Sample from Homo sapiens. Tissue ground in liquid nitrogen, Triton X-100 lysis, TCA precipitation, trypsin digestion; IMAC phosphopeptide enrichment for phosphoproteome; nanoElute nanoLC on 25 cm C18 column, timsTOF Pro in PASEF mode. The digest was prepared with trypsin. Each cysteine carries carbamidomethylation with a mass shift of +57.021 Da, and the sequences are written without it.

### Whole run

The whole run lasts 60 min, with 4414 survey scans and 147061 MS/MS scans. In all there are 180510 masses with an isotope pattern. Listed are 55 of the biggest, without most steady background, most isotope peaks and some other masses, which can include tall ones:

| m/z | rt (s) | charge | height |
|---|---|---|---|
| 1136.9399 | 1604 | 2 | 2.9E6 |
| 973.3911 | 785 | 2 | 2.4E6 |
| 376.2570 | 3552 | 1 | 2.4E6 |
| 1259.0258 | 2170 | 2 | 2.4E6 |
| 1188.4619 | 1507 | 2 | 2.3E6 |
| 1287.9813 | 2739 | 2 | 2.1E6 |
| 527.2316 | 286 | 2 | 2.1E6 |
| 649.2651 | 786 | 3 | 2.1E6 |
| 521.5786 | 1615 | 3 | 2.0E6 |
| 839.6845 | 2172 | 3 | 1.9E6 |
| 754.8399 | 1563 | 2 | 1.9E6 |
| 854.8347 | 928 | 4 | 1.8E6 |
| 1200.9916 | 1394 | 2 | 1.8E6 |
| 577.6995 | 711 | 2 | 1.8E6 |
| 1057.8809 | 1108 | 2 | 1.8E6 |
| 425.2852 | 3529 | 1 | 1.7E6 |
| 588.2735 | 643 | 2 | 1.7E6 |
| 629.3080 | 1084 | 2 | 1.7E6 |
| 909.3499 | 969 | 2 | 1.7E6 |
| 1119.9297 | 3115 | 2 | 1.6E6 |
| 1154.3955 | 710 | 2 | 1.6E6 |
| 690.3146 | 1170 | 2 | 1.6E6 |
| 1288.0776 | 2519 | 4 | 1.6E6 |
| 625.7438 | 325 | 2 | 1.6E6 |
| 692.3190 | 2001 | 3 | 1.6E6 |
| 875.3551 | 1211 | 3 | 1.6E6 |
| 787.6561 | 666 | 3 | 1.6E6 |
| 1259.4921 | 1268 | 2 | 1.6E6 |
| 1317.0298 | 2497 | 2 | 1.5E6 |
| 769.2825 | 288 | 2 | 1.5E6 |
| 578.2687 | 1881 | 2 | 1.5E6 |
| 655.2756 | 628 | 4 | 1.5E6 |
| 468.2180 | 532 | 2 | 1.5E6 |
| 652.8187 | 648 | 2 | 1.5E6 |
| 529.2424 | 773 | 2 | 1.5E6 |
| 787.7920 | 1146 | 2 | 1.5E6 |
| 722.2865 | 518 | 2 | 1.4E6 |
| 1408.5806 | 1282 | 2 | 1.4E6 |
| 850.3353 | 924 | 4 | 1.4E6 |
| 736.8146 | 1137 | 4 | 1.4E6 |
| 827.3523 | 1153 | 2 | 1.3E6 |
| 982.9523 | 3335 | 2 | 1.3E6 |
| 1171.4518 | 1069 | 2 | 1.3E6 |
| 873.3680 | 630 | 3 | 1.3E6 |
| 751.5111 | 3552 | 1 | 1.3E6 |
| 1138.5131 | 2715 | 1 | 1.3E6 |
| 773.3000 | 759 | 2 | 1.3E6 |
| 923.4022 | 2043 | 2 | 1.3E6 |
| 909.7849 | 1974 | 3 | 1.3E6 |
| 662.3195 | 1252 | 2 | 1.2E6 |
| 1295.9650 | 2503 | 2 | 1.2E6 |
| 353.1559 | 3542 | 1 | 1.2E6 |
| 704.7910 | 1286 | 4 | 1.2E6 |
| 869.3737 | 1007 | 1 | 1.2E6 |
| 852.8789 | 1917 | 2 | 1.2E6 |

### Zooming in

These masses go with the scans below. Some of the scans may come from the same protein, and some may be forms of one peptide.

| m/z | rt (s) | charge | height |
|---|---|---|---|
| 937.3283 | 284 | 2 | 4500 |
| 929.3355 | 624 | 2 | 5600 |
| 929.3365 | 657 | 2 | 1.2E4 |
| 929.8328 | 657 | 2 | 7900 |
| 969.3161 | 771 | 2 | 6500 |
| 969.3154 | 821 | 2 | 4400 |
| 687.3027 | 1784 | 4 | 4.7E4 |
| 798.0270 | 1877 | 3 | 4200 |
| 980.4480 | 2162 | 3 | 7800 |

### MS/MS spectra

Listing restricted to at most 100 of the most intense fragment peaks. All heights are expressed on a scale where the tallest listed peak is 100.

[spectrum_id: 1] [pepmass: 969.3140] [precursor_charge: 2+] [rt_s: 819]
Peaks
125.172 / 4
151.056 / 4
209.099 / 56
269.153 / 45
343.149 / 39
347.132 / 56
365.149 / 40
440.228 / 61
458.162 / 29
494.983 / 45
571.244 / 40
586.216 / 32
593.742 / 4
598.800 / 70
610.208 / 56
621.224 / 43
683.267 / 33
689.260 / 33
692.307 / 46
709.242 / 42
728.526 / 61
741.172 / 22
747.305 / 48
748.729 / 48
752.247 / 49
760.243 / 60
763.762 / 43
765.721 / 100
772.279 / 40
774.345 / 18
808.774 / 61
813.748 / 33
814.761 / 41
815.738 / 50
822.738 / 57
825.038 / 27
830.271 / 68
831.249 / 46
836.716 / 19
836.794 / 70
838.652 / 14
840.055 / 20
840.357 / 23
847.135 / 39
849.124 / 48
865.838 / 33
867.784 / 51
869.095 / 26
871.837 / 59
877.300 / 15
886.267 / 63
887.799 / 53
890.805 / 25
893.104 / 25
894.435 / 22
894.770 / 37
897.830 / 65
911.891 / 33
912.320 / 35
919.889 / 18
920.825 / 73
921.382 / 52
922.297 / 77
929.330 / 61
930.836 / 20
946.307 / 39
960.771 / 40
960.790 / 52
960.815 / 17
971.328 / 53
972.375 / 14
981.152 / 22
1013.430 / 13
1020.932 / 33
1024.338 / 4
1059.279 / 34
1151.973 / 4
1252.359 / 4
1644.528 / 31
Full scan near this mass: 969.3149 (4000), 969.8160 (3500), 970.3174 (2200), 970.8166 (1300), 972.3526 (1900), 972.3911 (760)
Best hit: unassigned

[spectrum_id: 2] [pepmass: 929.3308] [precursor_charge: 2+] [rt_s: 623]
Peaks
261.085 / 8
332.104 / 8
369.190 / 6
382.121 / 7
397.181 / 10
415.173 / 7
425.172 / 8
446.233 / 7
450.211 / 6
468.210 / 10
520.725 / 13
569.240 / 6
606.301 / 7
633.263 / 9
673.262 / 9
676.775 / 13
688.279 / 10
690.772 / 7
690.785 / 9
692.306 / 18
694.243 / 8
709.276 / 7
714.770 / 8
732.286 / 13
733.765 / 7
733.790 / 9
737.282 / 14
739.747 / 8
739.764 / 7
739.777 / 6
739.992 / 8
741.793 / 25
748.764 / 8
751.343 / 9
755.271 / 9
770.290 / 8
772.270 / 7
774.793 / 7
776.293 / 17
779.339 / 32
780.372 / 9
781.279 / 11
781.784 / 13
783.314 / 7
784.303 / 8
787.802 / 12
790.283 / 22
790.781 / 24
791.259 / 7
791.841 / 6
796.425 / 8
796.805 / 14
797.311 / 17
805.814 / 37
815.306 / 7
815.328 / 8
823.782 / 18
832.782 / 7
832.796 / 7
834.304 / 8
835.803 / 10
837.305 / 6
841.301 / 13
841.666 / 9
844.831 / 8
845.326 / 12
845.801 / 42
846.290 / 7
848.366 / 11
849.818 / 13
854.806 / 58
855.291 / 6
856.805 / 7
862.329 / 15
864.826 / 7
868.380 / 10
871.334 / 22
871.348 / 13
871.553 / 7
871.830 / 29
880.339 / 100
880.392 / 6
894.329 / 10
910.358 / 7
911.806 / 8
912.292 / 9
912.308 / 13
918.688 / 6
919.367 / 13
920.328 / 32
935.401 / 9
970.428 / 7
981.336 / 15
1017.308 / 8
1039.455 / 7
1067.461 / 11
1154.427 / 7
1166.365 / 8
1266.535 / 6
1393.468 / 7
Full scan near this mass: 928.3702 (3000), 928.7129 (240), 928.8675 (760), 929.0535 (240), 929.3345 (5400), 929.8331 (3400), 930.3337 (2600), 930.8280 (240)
Best hit: AHSTASHSSSNS[+79.9663]EDTEM
Estimated confidence: toss-up
Competing matches: AHSTASHSS[+79.9663]SNSEDTEM (long shot); AHSTASHSSS[+79.9663]NSEDTEM (long shot)
These differ only in where the modification sits.
Source protein: Na(+)/H(+) exchange regulatory cofactor NHE-RF3 (PDZK1, Q5T2W1) (or a close relative)
Peak annotations, taking the likeliest candidate: 397.181 is b4 | 450.211 is b5-H2O | 468.210 is b10-H2O++ | 633.263 is b13-H3PO4++ | 690.772 is b14-H3PO4++ | 692.306 is b7 | 739.764 is b14++ | 751.343 is a8 | 776.293 is y15-H3PO4++ | 779.339 is b8 | 781.279 is b15-H2O++ | 781.784 is y14++ | 790.283 is b15++ | 790.781 is b15++ 13C | 805.814 is b16-H3PO4++ | 844.831 is y16-H3PO4++ | 845.326 is y16-H3PO4++ 13C | 845.801 is b16-H2O++ | 846.290 is b16-NH3++ | 848.366 is b9-H2O | 854.806 is b16++ | 880.339 is precursor-H3PO4++ | 894.329 is y8-H3PO4 | 920.328 is precursor-H2O++ | 935.401 is b10-H2O | 981.336 is y9-H3PO4 | 1039.455 is a11 | 1067.461 is b11 | 1166.365 is y10

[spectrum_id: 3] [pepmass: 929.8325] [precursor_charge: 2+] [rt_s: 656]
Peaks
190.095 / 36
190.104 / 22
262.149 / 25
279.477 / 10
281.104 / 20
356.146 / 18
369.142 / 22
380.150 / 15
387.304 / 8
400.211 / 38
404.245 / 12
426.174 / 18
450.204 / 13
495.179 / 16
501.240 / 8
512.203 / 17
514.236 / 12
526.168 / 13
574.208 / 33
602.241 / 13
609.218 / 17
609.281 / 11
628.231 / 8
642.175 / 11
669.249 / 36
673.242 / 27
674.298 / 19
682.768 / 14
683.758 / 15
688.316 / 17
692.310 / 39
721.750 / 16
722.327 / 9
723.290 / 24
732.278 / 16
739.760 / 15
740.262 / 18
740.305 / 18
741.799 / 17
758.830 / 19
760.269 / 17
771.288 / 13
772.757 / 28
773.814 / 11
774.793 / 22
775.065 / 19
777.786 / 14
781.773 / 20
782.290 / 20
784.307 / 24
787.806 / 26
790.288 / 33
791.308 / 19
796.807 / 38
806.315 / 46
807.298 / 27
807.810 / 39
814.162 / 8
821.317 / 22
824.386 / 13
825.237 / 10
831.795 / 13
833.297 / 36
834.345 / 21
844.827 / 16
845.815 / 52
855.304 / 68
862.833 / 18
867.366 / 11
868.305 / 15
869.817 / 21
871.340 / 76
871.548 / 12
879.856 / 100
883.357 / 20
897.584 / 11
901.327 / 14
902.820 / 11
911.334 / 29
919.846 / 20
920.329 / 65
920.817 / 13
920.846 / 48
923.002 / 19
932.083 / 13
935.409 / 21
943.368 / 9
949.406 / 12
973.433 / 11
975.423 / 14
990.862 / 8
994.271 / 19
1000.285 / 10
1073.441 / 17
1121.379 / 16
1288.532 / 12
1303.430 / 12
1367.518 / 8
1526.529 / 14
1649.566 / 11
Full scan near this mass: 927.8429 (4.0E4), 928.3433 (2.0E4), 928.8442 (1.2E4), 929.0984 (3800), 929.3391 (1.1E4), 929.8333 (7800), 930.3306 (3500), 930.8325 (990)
Best hit: AHSTASHS[+79.9663]SSNSEDTEM at M+1
Estimated confidence: long shot
Competing matches: AHSTASHSS[+79.9663]SNSEDTEM at M+1 (long shot); AHSTASHSSS[+79.9663]NSEDTEM at M+1 (long shot)
These differ only in where the modification sits.
Source protein: Na(+)/H(+) exchange regulatory cofactor NHE-RF3 (PDZK1, Q5T2W1) (or a close relative), if the peptide is right
Peak annotations, taking the likeliest candidate: 380.150 is y3 | 450.204 is b5-H2O | 495.179 is y4 | 574.208 is b11++ | 609.218 is b12-NH3++ | 673.242 is b13-H2O++ | 674.298 is b7-H2O | 692.310 is b7 | 739.760 is b14++ | 740.262 is b14++ 13C | 772.757 is y14-H2O++ | 781.773 is y14++ | 790.288 is b15++ | 807.298 is y7-H2O | 844.827 is y16-H3PO4++ | 845.815 is b16-H2O++ | 920.329 is precursor-H2O++ | 920.817 is precursor-NH3++ | 935.409 is b10-H3PO4 | 1303.430 is y11 | 1649.566 is y15

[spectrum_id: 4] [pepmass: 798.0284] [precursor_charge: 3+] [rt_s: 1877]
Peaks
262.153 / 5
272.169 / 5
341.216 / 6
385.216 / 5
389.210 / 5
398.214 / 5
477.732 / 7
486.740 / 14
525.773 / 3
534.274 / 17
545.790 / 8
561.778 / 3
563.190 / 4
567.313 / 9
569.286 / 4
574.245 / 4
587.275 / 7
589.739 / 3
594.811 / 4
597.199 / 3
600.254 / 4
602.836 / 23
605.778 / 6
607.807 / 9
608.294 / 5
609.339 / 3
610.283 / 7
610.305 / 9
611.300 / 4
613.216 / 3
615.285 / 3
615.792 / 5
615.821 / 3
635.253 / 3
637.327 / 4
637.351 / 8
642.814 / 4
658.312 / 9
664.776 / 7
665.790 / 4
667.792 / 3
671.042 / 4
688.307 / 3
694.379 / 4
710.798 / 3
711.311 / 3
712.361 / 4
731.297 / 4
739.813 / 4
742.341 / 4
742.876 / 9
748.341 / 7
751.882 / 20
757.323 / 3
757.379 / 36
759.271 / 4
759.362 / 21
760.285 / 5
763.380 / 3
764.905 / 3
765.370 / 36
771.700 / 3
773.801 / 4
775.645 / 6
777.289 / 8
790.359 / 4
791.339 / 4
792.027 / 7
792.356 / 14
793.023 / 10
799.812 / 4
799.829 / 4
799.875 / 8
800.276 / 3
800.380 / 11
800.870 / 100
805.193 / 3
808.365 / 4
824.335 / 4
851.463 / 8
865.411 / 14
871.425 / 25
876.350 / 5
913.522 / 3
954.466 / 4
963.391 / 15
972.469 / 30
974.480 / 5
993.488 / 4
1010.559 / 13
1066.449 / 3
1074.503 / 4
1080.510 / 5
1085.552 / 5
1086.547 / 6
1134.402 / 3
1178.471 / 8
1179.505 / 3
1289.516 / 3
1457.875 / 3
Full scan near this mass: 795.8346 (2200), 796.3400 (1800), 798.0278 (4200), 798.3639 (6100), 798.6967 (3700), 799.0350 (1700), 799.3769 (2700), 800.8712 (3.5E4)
Best hit: RLDSDAVNTIESQSVS[+79.9663]PDHNK
Estimated confidence: near certain
Competing matches: nothing close
Source protein: tRNA dimethylallyltransferase (TRIT1, Q9H3H1)
Peak annotations: 385.216 is b3 | 398.214 is y3 | 477.732 is b9-H2O++ | 486.740 is b9++ | 534.274 is b10-H2O++ | 587.275 is b5 | 589.739 is y10++ | 607.807 is b11++ | 610.305 is y5 | 642.814 is b12-NH3++ | 658.312 is b6 | 710.798 is y12++ | 757.379 is b7 | 759.271 is y6-H2O | 765.370 is precursor-H3PO4+++ | 777.289 is y6 | 792.027 is precursor-H2O+++ | 792.356 is precursor-NH3+++ | 799.875 is b15-NH3++ | 800.380 is b15-NH3++ 13C | 865.411 is y8-H3PO4 | 871.425 is b8 | 876.350 is y7 | 954.466 is b9-H2O | 963.391 is y8 | 972.469 is b9 | 993.488 is y9-H3PO4 | 1066.449 is b19++ | 1074.503 is b20-H3PO4++ | 1080.510 is y10-H3PO4 | 1085.552 is b10 | 1086.547 is b10 13C | 1178.471 is y10 | 1289.516 is y11-H2O

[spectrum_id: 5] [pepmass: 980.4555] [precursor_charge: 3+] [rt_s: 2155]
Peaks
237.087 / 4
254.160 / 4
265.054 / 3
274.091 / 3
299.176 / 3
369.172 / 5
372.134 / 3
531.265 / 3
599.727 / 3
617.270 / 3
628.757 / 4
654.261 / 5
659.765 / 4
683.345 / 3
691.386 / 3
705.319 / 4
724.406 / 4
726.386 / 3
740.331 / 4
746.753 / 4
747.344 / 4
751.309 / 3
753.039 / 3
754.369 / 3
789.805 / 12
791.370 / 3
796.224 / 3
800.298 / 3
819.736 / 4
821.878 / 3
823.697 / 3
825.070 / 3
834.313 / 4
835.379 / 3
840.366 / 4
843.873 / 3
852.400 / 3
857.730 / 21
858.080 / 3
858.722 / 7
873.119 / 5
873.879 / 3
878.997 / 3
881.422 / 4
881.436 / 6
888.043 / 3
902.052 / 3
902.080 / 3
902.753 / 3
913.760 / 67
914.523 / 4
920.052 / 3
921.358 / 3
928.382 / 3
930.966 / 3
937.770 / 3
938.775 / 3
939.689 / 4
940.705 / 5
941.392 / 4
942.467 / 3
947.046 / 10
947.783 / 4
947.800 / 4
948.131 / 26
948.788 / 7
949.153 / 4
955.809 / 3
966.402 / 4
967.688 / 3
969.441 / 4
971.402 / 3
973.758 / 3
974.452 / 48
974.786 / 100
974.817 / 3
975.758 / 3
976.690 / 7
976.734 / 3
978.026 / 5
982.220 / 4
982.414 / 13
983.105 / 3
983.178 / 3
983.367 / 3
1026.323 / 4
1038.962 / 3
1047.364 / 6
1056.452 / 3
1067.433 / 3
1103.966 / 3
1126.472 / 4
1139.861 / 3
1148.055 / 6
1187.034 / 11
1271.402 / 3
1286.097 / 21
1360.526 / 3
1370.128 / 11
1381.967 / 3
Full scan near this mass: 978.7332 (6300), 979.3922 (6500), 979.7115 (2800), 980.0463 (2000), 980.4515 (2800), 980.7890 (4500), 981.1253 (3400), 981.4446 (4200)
Best hit: EAPAPTPTSLEVSS[+79.9663]PPDTTEEVDHKPK
Estimated confidence: long shot
Competing matches: EAPAPTPTSLEVS[+79.9663]SPPDTTEEVDHKPK (long shot); EAPAPTPTSLEVSSPPDT[+79.9663]TEEVDHKPK (long shot); EAPAPTPTSLEVSSPPDTT[+79.9663]EEVDHKPK (long shot)
These differ only in where the modification sits.
Source protein: Na(+)/H(+) exchange regulatory cofactor NHE-RF3 (PDZK1, Q5T2W1), if the peptide is right
Peak annotations, taking the likeliest candidate: 369.172 is b4 | 852.400 is b9 | 873.879 is y15++ | 913.760 is y25+++ | 947.783 is precursor-H3PO4+++ | 974.452 is precursor-H2O+++ | 974.786 is precursor-H2O+++ 13C | 1187.034 is y21++ | 1286.097 is y23++ | 1370.128 is y25++

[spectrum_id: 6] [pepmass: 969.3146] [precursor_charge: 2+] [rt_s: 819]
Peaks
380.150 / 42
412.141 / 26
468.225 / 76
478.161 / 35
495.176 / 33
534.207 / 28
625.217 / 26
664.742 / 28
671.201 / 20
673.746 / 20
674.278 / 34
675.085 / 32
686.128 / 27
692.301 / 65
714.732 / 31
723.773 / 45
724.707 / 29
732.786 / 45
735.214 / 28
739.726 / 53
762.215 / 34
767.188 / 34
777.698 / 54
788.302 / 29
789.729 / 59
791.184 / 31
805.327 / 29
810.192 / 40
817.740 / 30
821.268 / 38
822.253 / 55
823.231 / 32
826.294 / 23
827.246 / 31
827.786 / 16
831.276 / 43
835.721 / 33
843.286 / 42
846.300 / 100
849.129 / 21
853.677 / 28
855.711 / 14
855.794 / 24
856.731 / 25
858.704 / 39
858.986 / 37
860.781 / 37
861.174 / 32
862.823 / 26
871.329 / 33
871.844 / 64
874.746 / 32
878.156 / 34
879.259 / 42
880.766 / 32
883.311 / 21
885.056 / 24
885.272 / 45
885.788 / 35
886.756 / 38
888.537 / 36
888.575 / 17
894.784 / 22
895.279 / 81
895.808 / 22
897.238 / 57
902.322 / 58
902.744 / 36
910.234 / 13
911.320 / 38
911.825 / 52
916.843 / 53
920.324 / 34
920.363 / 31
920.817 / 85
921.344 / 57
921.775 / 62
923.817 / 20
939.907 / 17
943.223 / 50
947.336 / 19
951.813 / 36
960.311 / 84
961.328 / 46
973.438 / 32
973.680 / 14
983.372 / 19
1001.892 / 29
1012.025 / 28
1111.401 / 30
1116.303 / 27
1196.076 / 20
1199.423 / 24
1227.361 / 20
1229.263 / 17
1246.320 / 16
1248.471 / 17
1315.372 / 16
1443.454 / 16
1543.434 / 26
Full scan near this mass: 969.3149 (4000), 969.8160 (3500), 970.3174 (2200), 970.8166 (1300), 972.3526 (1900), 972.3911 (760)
Best hit: AHSTASHS[+79.9663]S[+79.9663]SNSEDTEM
Estimated confidence: long shot
Competing matches: AHSTASHSS[+79.9663]S[+79.9663]NSEDTEM (long shot); AHSTASHS[+79.9663]SS[+79.9663]NSEDTEM (long shot); AHSTASHSSS[+79.9663]NS[+79.9663]EDTEM (long shot)
These differ only in where the modification sits.
Source protein: Na(+)/H(+) exchange regulatory cofactor NHE-RF3 (PDZK1, Q5T2W1) (or a close relative), if the peptide is right
Peak annotations, taking the likeliest candidate: 380.150 is y3 | 468.225 is b5 | 495.176 is y4 | 692.301 is b7 | 762.215 is y13-H2O++ | 821.268 is b15-H2O++ | 885.788 is b16-H2O++ | 894.784 is b16++ | 920.324 is precursor-H3PO4++ | 960.311 is precursor-H2O++ | 1227.361 is b11 | 1246.320 is y10 | 1443.454 is b13

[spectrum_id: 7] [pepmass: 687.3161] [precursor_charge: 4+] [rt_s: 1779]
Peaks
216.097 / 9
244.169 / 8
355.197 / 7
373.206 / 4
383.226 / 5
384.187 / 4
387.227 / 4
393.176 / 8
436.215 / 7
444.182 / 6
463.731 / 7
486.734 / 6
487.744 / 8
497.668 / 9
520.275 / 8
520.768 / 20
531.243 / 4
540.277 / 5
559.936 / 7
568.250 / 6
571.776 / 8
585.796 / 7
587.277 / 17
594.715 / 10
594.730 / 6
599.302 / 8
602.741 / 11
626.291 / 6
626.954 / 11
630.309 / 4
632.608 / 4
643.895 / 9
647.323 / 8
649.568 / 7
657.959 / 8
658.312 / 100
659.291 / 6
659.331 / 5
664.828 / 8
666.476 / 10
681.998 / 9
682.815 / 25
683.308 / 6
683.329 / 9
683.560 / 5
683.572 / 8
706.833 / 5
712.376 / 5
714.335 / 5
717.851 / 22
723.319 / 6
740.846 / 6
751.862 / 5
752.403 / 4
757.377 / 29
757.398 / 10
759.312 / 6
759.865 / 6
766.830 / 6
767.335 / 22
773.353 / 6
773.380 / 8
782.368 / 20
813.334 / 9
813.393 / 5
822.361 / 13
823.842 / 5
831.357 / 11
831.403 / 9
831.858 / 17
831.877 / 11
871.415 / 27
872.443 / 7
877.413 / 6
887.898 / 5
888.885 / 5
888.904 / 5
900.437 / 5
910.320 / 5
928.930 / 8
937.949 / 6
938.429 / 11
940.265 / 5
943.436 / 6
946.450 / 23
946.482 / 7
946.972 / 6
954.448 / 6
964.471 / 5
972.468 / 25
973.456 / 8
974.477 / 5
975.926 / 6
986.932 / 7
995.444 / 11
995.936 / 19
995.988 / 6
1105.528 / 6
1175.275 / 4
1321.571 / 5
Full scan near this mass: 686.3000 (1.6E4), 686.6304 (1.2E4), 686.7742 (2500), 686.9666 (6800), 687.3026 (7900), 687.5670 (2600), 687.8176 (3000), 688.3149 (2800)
Compared with scan 4, this peptide measures about 354.17 Da heavier. Shared peaks include that scan's b5, b6, b7, b8, b9 and b9++. Moved by the same mass, divided by the ion's charge: that scan's y3 to 752.403 (y6 here), y5 to 964.471 (y8 here), y10++ to 766.830 (y13++ here), y12++ to 887.898 (y15++ here).
Best hit: RLDSDAVNTIESQSVS[+79.9663]PDHNKEPK
Estimated confidence: very likely
Competing matches: RLDSDAVNTIESQS[+79.9663]VSPDHNKEPK (long shot)
These differ only in where the modification sits.
Source protein: tRNA dimethylallyltransferase (TRIT1, Q9H3H1)
Peak annotations, taking the likeliest candidate: 216.097 is NT internal | 355.197 is y3-H2O | 373.206 is y3 | 436.215 is b8++ | 486.734 is b9++ | 587.277 is b5 | 658.312 is b6 | 659.291 is y11++ | 682.815 is precursor-H2O++++ | 706.833 is b13-NH3++ | 717.851 is y13-H3PO4++ | 723.319 is y12++ | 752.403 is y6 | 757.377 is b7 | 766.830 is y13++ | 782.368 is y14-H3PO4++ | 822.361 is y14-H2O++ | 831.357 is y14++ | 831.858 is y14++ 13C | 871.415 is b8 | 887.898 is y15++ | 938.429 is y16++ | 946.450 is y17-H3PO4++ | 946.482 is y8-H2O | 954.448 is b9-H2O | 964.471 is y8 | 972.468 is b9 | 986.932 is y17-NH3++ | 995.444 is y17++ | 995.988 is y18-H3PO4++

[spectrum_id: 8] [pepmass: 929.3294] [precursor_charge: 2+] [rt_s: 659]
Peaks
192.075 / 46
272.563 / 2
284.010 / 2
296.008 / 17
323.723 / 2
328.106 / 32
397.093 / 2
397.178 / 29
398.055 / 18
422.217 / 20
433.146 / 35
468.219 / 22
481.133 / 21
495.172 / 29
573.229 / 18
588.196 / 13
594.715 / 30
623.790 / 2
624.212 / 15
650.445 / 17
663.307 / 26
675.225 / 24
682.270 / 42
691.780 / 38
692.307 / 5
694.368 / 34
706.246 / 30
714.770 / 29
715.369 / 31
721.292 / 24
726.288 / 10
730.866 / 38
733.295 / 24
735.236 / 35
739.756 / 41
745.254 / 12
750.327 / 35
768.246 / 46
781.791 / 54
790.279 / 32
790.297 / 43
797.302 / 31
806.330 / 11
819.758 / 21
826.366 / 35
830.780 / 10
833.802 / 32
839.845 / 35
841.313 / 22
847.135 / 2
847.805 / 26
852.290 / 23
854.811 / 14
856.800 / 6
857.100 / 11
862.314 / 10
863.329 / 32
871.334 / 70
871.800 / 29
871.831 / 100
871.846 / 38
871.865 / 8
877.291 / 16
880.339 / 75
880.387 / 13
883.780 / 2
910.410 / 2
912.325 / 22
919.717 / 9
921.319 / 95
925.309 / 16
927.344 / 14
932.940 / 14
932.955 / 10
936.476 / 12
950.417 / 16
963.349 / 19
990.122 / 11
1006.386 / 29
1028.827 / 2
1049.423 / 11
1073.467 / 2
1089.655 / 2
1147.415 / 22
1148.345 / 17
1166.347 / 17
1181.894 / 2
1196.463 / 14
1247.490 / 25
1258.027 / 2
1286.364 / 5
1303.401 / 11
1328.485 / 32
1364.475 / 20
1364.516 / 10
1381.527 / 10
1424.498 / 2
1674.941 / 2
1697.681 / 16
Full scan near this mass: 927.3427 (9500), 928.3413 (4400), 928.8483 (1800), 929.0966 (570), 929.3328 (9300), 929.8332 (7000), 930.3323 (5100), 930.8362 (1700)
Best hit: AHSTASHSS[+79.9663]SNSEDTEM
Estimated confidence: toss-up
Competing matches: AHSTASHS[+79.9663]SSNSEDTEM (long shot); AHSTASHSSS[+79.9663]NSEDTEM (long shot)
These differ only in where the modification sits.
Source protein: Na(+)/H(+) exchange regulatory cofactor NHE-RF3 (PDZK1, Q5T2W1) (or a close relative)
Peak annotations, taking the likeliest candidate: 397.178 is b4 | 468.219 is b5 | 495.172 is y4 | 624.212 is y5 | 692.307 is b7 | 739.756 is b14++ | 790.279 is b15++ | 854.811 is b16++ | 880.339 is precursor-H3PO4++ | 912.325 is y8 | 1049.423 is b11-H3PO4 | 1147.415 is b11 | 1148.345 is y10-H2O | 1166.347 is y10 | 1286.364 is y11-NH3 | 1303.401 is y11

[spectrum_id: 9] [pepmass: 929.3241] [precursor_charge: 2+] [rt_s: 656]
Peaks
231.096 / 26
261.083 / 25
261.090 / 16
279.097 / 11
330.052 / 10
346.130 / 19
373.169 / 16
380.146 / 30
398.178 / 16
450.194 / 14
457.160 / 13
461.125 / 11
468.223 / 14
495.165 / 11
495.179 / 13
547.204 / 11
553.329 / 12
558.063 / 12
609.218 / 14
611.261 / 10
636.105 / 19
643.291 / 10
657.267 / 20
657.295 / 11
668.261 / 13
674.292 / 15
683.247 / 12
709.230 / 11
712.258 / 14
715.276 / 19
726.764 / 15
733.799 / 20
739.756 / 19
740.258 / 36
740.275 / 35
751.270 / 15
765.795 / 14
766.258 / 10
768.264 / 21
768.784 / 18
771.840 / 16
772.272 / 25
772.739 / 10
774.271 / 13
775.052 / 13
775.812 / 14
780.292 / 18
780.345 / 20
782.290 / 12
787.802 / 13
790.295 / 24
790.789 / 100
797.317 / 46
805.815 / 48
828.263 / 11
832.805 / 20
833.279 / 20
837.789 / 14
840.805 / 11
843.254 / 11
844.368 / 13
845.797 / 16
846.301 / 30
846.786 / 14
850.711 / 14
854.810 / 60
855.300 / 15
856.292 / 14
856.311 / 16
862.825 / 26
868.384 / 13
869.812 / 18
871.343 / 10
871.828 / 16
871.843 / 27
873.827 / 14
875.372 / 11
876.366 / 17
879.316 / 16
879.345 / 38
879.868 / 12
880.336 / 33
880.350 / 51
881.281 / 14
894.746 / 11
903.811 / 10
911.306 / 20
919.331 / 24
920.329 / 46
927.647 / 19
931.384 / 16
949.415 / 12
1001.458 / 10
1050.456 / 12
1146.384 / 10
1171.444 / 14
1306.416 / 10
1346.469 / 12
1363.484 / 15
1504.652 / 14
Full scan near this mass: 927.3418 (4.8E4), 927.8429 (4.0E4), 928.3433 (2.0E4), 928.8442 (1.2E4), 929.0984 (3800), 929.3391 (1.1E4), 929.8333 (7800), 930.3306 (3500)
Best hit: AHSTAS[+79.9663]HSSSNSEDTEM
Estimated confidence: long shot
Competing matches: AHS[+79.9663]TASHSSSNSEDTEM (long shot); AHSTASHS[+79.9663]SSNSEDTEM (long shot); AHST[+79.9663]ASHSSSNSEDTEM (long shot)
These differ only in where the modification sits.
Source protein: Na(+)/H(+) exchange regulatory cofactor NHE-RF3 (PDZK1, Q5T2W1) (or a close relative), if the peptide is right
Peak annotations, taking the likeliest candidate: 261.090 is y2-H2O | 279.097 is y2 | 380.146 is y3 | 468.223 is b5 | 495.179 is y4 | 609.218 is b12-NH3++ | 674.292 is b7-H3PO4 | 739.756 is b14++ | 772.272 is b7 | 790.295 is b15++ | 805.815 is b16-H3PO4++ | 845.797 is b16-H2O++ | 846.301 is b16-NH3++ | 854.810 is b16++ | 880.350 is precursor-H3PO4++ | 920.329 is precursor-H2O++ | 1346.469 is b13-NH3 | 1363.484 is b13

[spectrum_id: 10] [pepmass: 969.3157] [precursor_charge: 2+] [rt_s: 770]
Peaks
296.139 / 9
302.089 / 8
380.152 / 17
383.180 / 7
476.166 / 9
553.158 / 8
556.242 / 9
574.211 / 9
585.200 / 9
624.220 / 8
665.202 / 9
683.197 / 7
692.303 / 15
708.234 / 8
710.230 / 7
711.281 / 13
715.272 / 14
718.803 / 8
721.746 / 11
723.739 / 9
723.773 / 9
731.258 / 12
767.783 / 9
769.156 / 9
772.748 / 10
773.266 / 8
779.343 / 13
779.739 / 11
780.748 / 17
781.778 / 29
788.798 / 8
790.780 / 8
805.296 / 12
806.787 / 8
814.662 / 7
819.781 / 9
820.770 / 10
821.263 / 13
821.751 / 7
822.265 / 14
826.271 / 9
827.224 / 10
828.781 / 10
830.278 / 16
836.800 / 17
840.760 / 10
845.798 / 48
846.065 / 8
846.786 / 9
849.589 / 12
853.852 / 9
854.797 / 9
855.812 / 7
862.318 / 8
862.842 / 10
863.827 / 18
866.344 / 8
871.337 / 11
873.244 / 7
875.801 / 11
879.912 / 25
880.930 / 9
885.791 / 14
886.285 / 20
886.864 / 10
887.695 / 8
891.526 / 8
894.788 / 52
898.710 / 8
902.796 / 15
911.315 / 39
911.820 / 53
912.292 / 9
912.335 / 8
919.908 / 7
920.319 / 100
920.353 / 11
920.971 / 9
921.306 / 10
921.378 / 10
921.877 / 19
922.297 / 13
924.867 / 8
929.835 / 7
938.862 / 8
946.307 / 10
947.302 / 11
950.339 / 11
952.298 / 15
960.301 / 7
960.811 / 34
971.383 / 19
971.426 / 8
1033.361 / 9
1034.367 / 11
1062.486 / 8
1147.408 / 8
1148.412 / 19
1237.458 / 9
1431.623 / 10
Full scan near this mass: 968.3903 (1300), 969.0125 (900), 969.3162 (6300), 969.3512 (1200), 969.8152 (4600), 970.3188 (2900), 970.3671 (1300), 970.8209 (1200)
Best hit: AHSTASHSS[+79.9663]SNS[+79.9663]EDTEM
Estimated confidence: toss-up
Competing matches: AHSTASHSSS[+79.9663]NS[+79.9663]EDTEM (toss-up); AHSTASHSS[+79.9663]S[+79.9663]NSEDTEM (long shot)
These differ only in where the modification sits.
Source protein: Na(+)/H(+) exchange regulatory cofactor NHE-RF3 (PDZK1, Q5T2W1) (or a close relative)
Peak annotations, taking the likeliest candidate: 296.139 is b3 | 380.152 is y3 | 574.211 is b11++ | 624.220 is y5 | 683.197 is y11-H2O++ | 692.303 is b7 | 779.343 is b8 | 779.739 is b14++ | 821.263 is b15-H2O++ | 821.751 is y14++ | 830.278 is b15++ | 845.798 is b16-H3PO4++ | 885.791 is b16-H2O++ | 886.285 is b16-NH3++ | 894.788 is b16++ | 920.319 is precursor-H3PO4++ | 960.301 is precursor-H2O++ | 960.811 is precursor-NH3++ | 1033.361 is b10 | 1147.408 is b11

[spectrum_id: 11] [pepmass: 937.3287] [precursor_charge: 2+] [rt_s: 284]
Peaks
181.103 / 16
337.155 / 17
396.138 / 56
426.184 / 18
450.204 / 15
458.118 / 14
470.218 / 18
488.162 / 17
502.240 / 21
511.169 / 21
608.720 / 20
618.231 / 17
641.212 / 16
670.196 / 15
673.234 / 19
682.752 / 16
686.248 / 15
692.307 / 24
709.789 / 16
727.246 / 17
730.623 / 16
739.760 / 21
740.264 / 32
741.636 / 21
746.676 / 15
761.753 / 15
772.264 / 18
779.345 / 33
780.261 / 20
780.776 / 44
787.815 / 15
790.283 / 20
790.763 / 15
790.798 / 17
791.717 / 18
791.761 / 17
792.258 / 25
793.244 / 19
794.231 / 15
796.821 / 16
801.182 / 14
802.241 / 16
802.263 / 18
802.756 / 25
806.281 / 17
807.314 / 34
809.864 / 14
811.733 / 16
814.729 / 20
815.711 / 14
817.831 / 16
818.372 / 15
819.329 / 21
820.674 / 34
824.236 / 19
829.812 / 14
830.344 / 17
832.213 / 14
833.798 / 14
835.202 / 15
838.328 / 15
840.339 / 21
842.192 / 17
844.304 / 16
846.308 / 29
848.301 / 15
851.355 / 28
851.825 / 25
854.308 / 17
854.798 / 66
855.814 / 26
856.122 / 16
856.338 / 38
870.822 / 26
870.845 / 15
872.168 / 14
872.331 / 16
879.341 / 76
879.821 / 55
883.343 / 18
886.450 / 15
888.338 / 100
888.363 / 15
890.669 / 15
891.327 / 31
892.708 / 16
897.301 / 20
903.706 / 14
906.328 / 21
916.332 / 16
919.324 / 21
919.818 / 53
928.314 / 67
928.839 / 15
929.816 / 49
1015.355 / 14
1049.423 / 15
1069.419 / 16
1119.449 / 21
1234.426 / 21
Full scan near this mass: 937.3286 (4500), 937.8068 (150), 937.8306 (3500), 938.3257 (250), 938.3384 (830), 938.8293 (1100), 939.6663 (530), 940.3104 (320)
Best hit: AHSTASHSS[+79.9663]SNSEDTEM[+15.9949]
Estimated confidence: toss-up
Competing matches: AHSTASHSSS[+79.9663]NSEDTEM[+15.9949] (long shot); AHSTASHS[+79.9663]SSNSEDTEM[+15.9949] (long shot); AHSTASHSSSNS[+79.9663]EDTEM[+15.9949] (long shot)
These differ only in where the modification sits.
Source protein: Na(+)/H(+) exchange regulatory cofactor NHE-RF3 (PDZK1, Q5T2W1) (or a close relative)
Peak annotations, taking the likeliest candidate: 396.138 is y3 | 450.204 is b5-H2O | 511.169 is y4 | 608.720 is b12-H2O++ | 673.234 is b13-H2O++ | 692.307 is b7 | 727.246 is y6 | 739.760 is b14++ | 740.264 is b14++ 13C | 779.345 is b8 | 780.776 is y14-H2O++ | 790.283 is b15++ | 846.308 is b16-NH3++ | 854.798 is b16++ | 888.338 is precursor-H3PO4++ | 928.314 is y8 | 1015.355 is b10-H2O | 1049.423 is b11-H3PO4 | 1234.426 is b12

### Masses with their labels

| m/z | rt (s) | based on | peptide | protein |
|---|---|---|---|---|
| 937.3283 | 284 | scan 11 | AHSTASHSS[+79.9663]SNSEDTEM[+15.9949] (site uncertain) | PDZK1 (or a close relative) |
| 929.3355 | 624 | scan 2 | AHSTASHSSSNS[+79.9663]EDTEM (site uncertain) | PDZK1 (or a close relative) |
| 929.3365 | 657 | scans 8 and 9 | AHSTASHSS[+79.9663]SNSEDTEM (site uncertain) | PDZK1 (or a close relative) |
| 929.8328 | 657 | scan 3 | AHSTASHS[+79.9663]SSNSEDTEM at M+1 (only a guess) | PDZK1 (or a close relative), if the peptide is right |
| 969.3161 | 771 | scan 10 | AHSTASHSS[+79.9663]SNS[+79.9663]EDTEM (site uncertain) | PDZK1 (or a close relative) |
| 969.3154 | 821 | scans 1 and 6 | AHSTASHS[+79.9663]S[+79.9663]SNSEDTEM (only a guess) | PDZK1 (or a close relative), if the peptide is right |
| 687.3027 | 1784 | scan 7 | RLDSDAVNTIESQSVS[+79.9663]PDHNKEPK (site uncertain) | TRIT1 |
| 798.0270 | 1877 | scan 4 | RLDSDAVNTIESQSVS[+79.9663]PDHNK | TRIT1 |
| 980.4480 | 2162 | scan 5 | EAPAPTPTSLEVSS[+79.9663]PPDTTEEVDHKPK (only a guess) | PDZK1, if the peptide is right |

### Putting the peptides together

- Scans 4 and 7: 2 peptides of tRNA dimethylallyltransferase (TRIT1, Q9H3H1). These scans cover residues 428-451 of its 467 residues.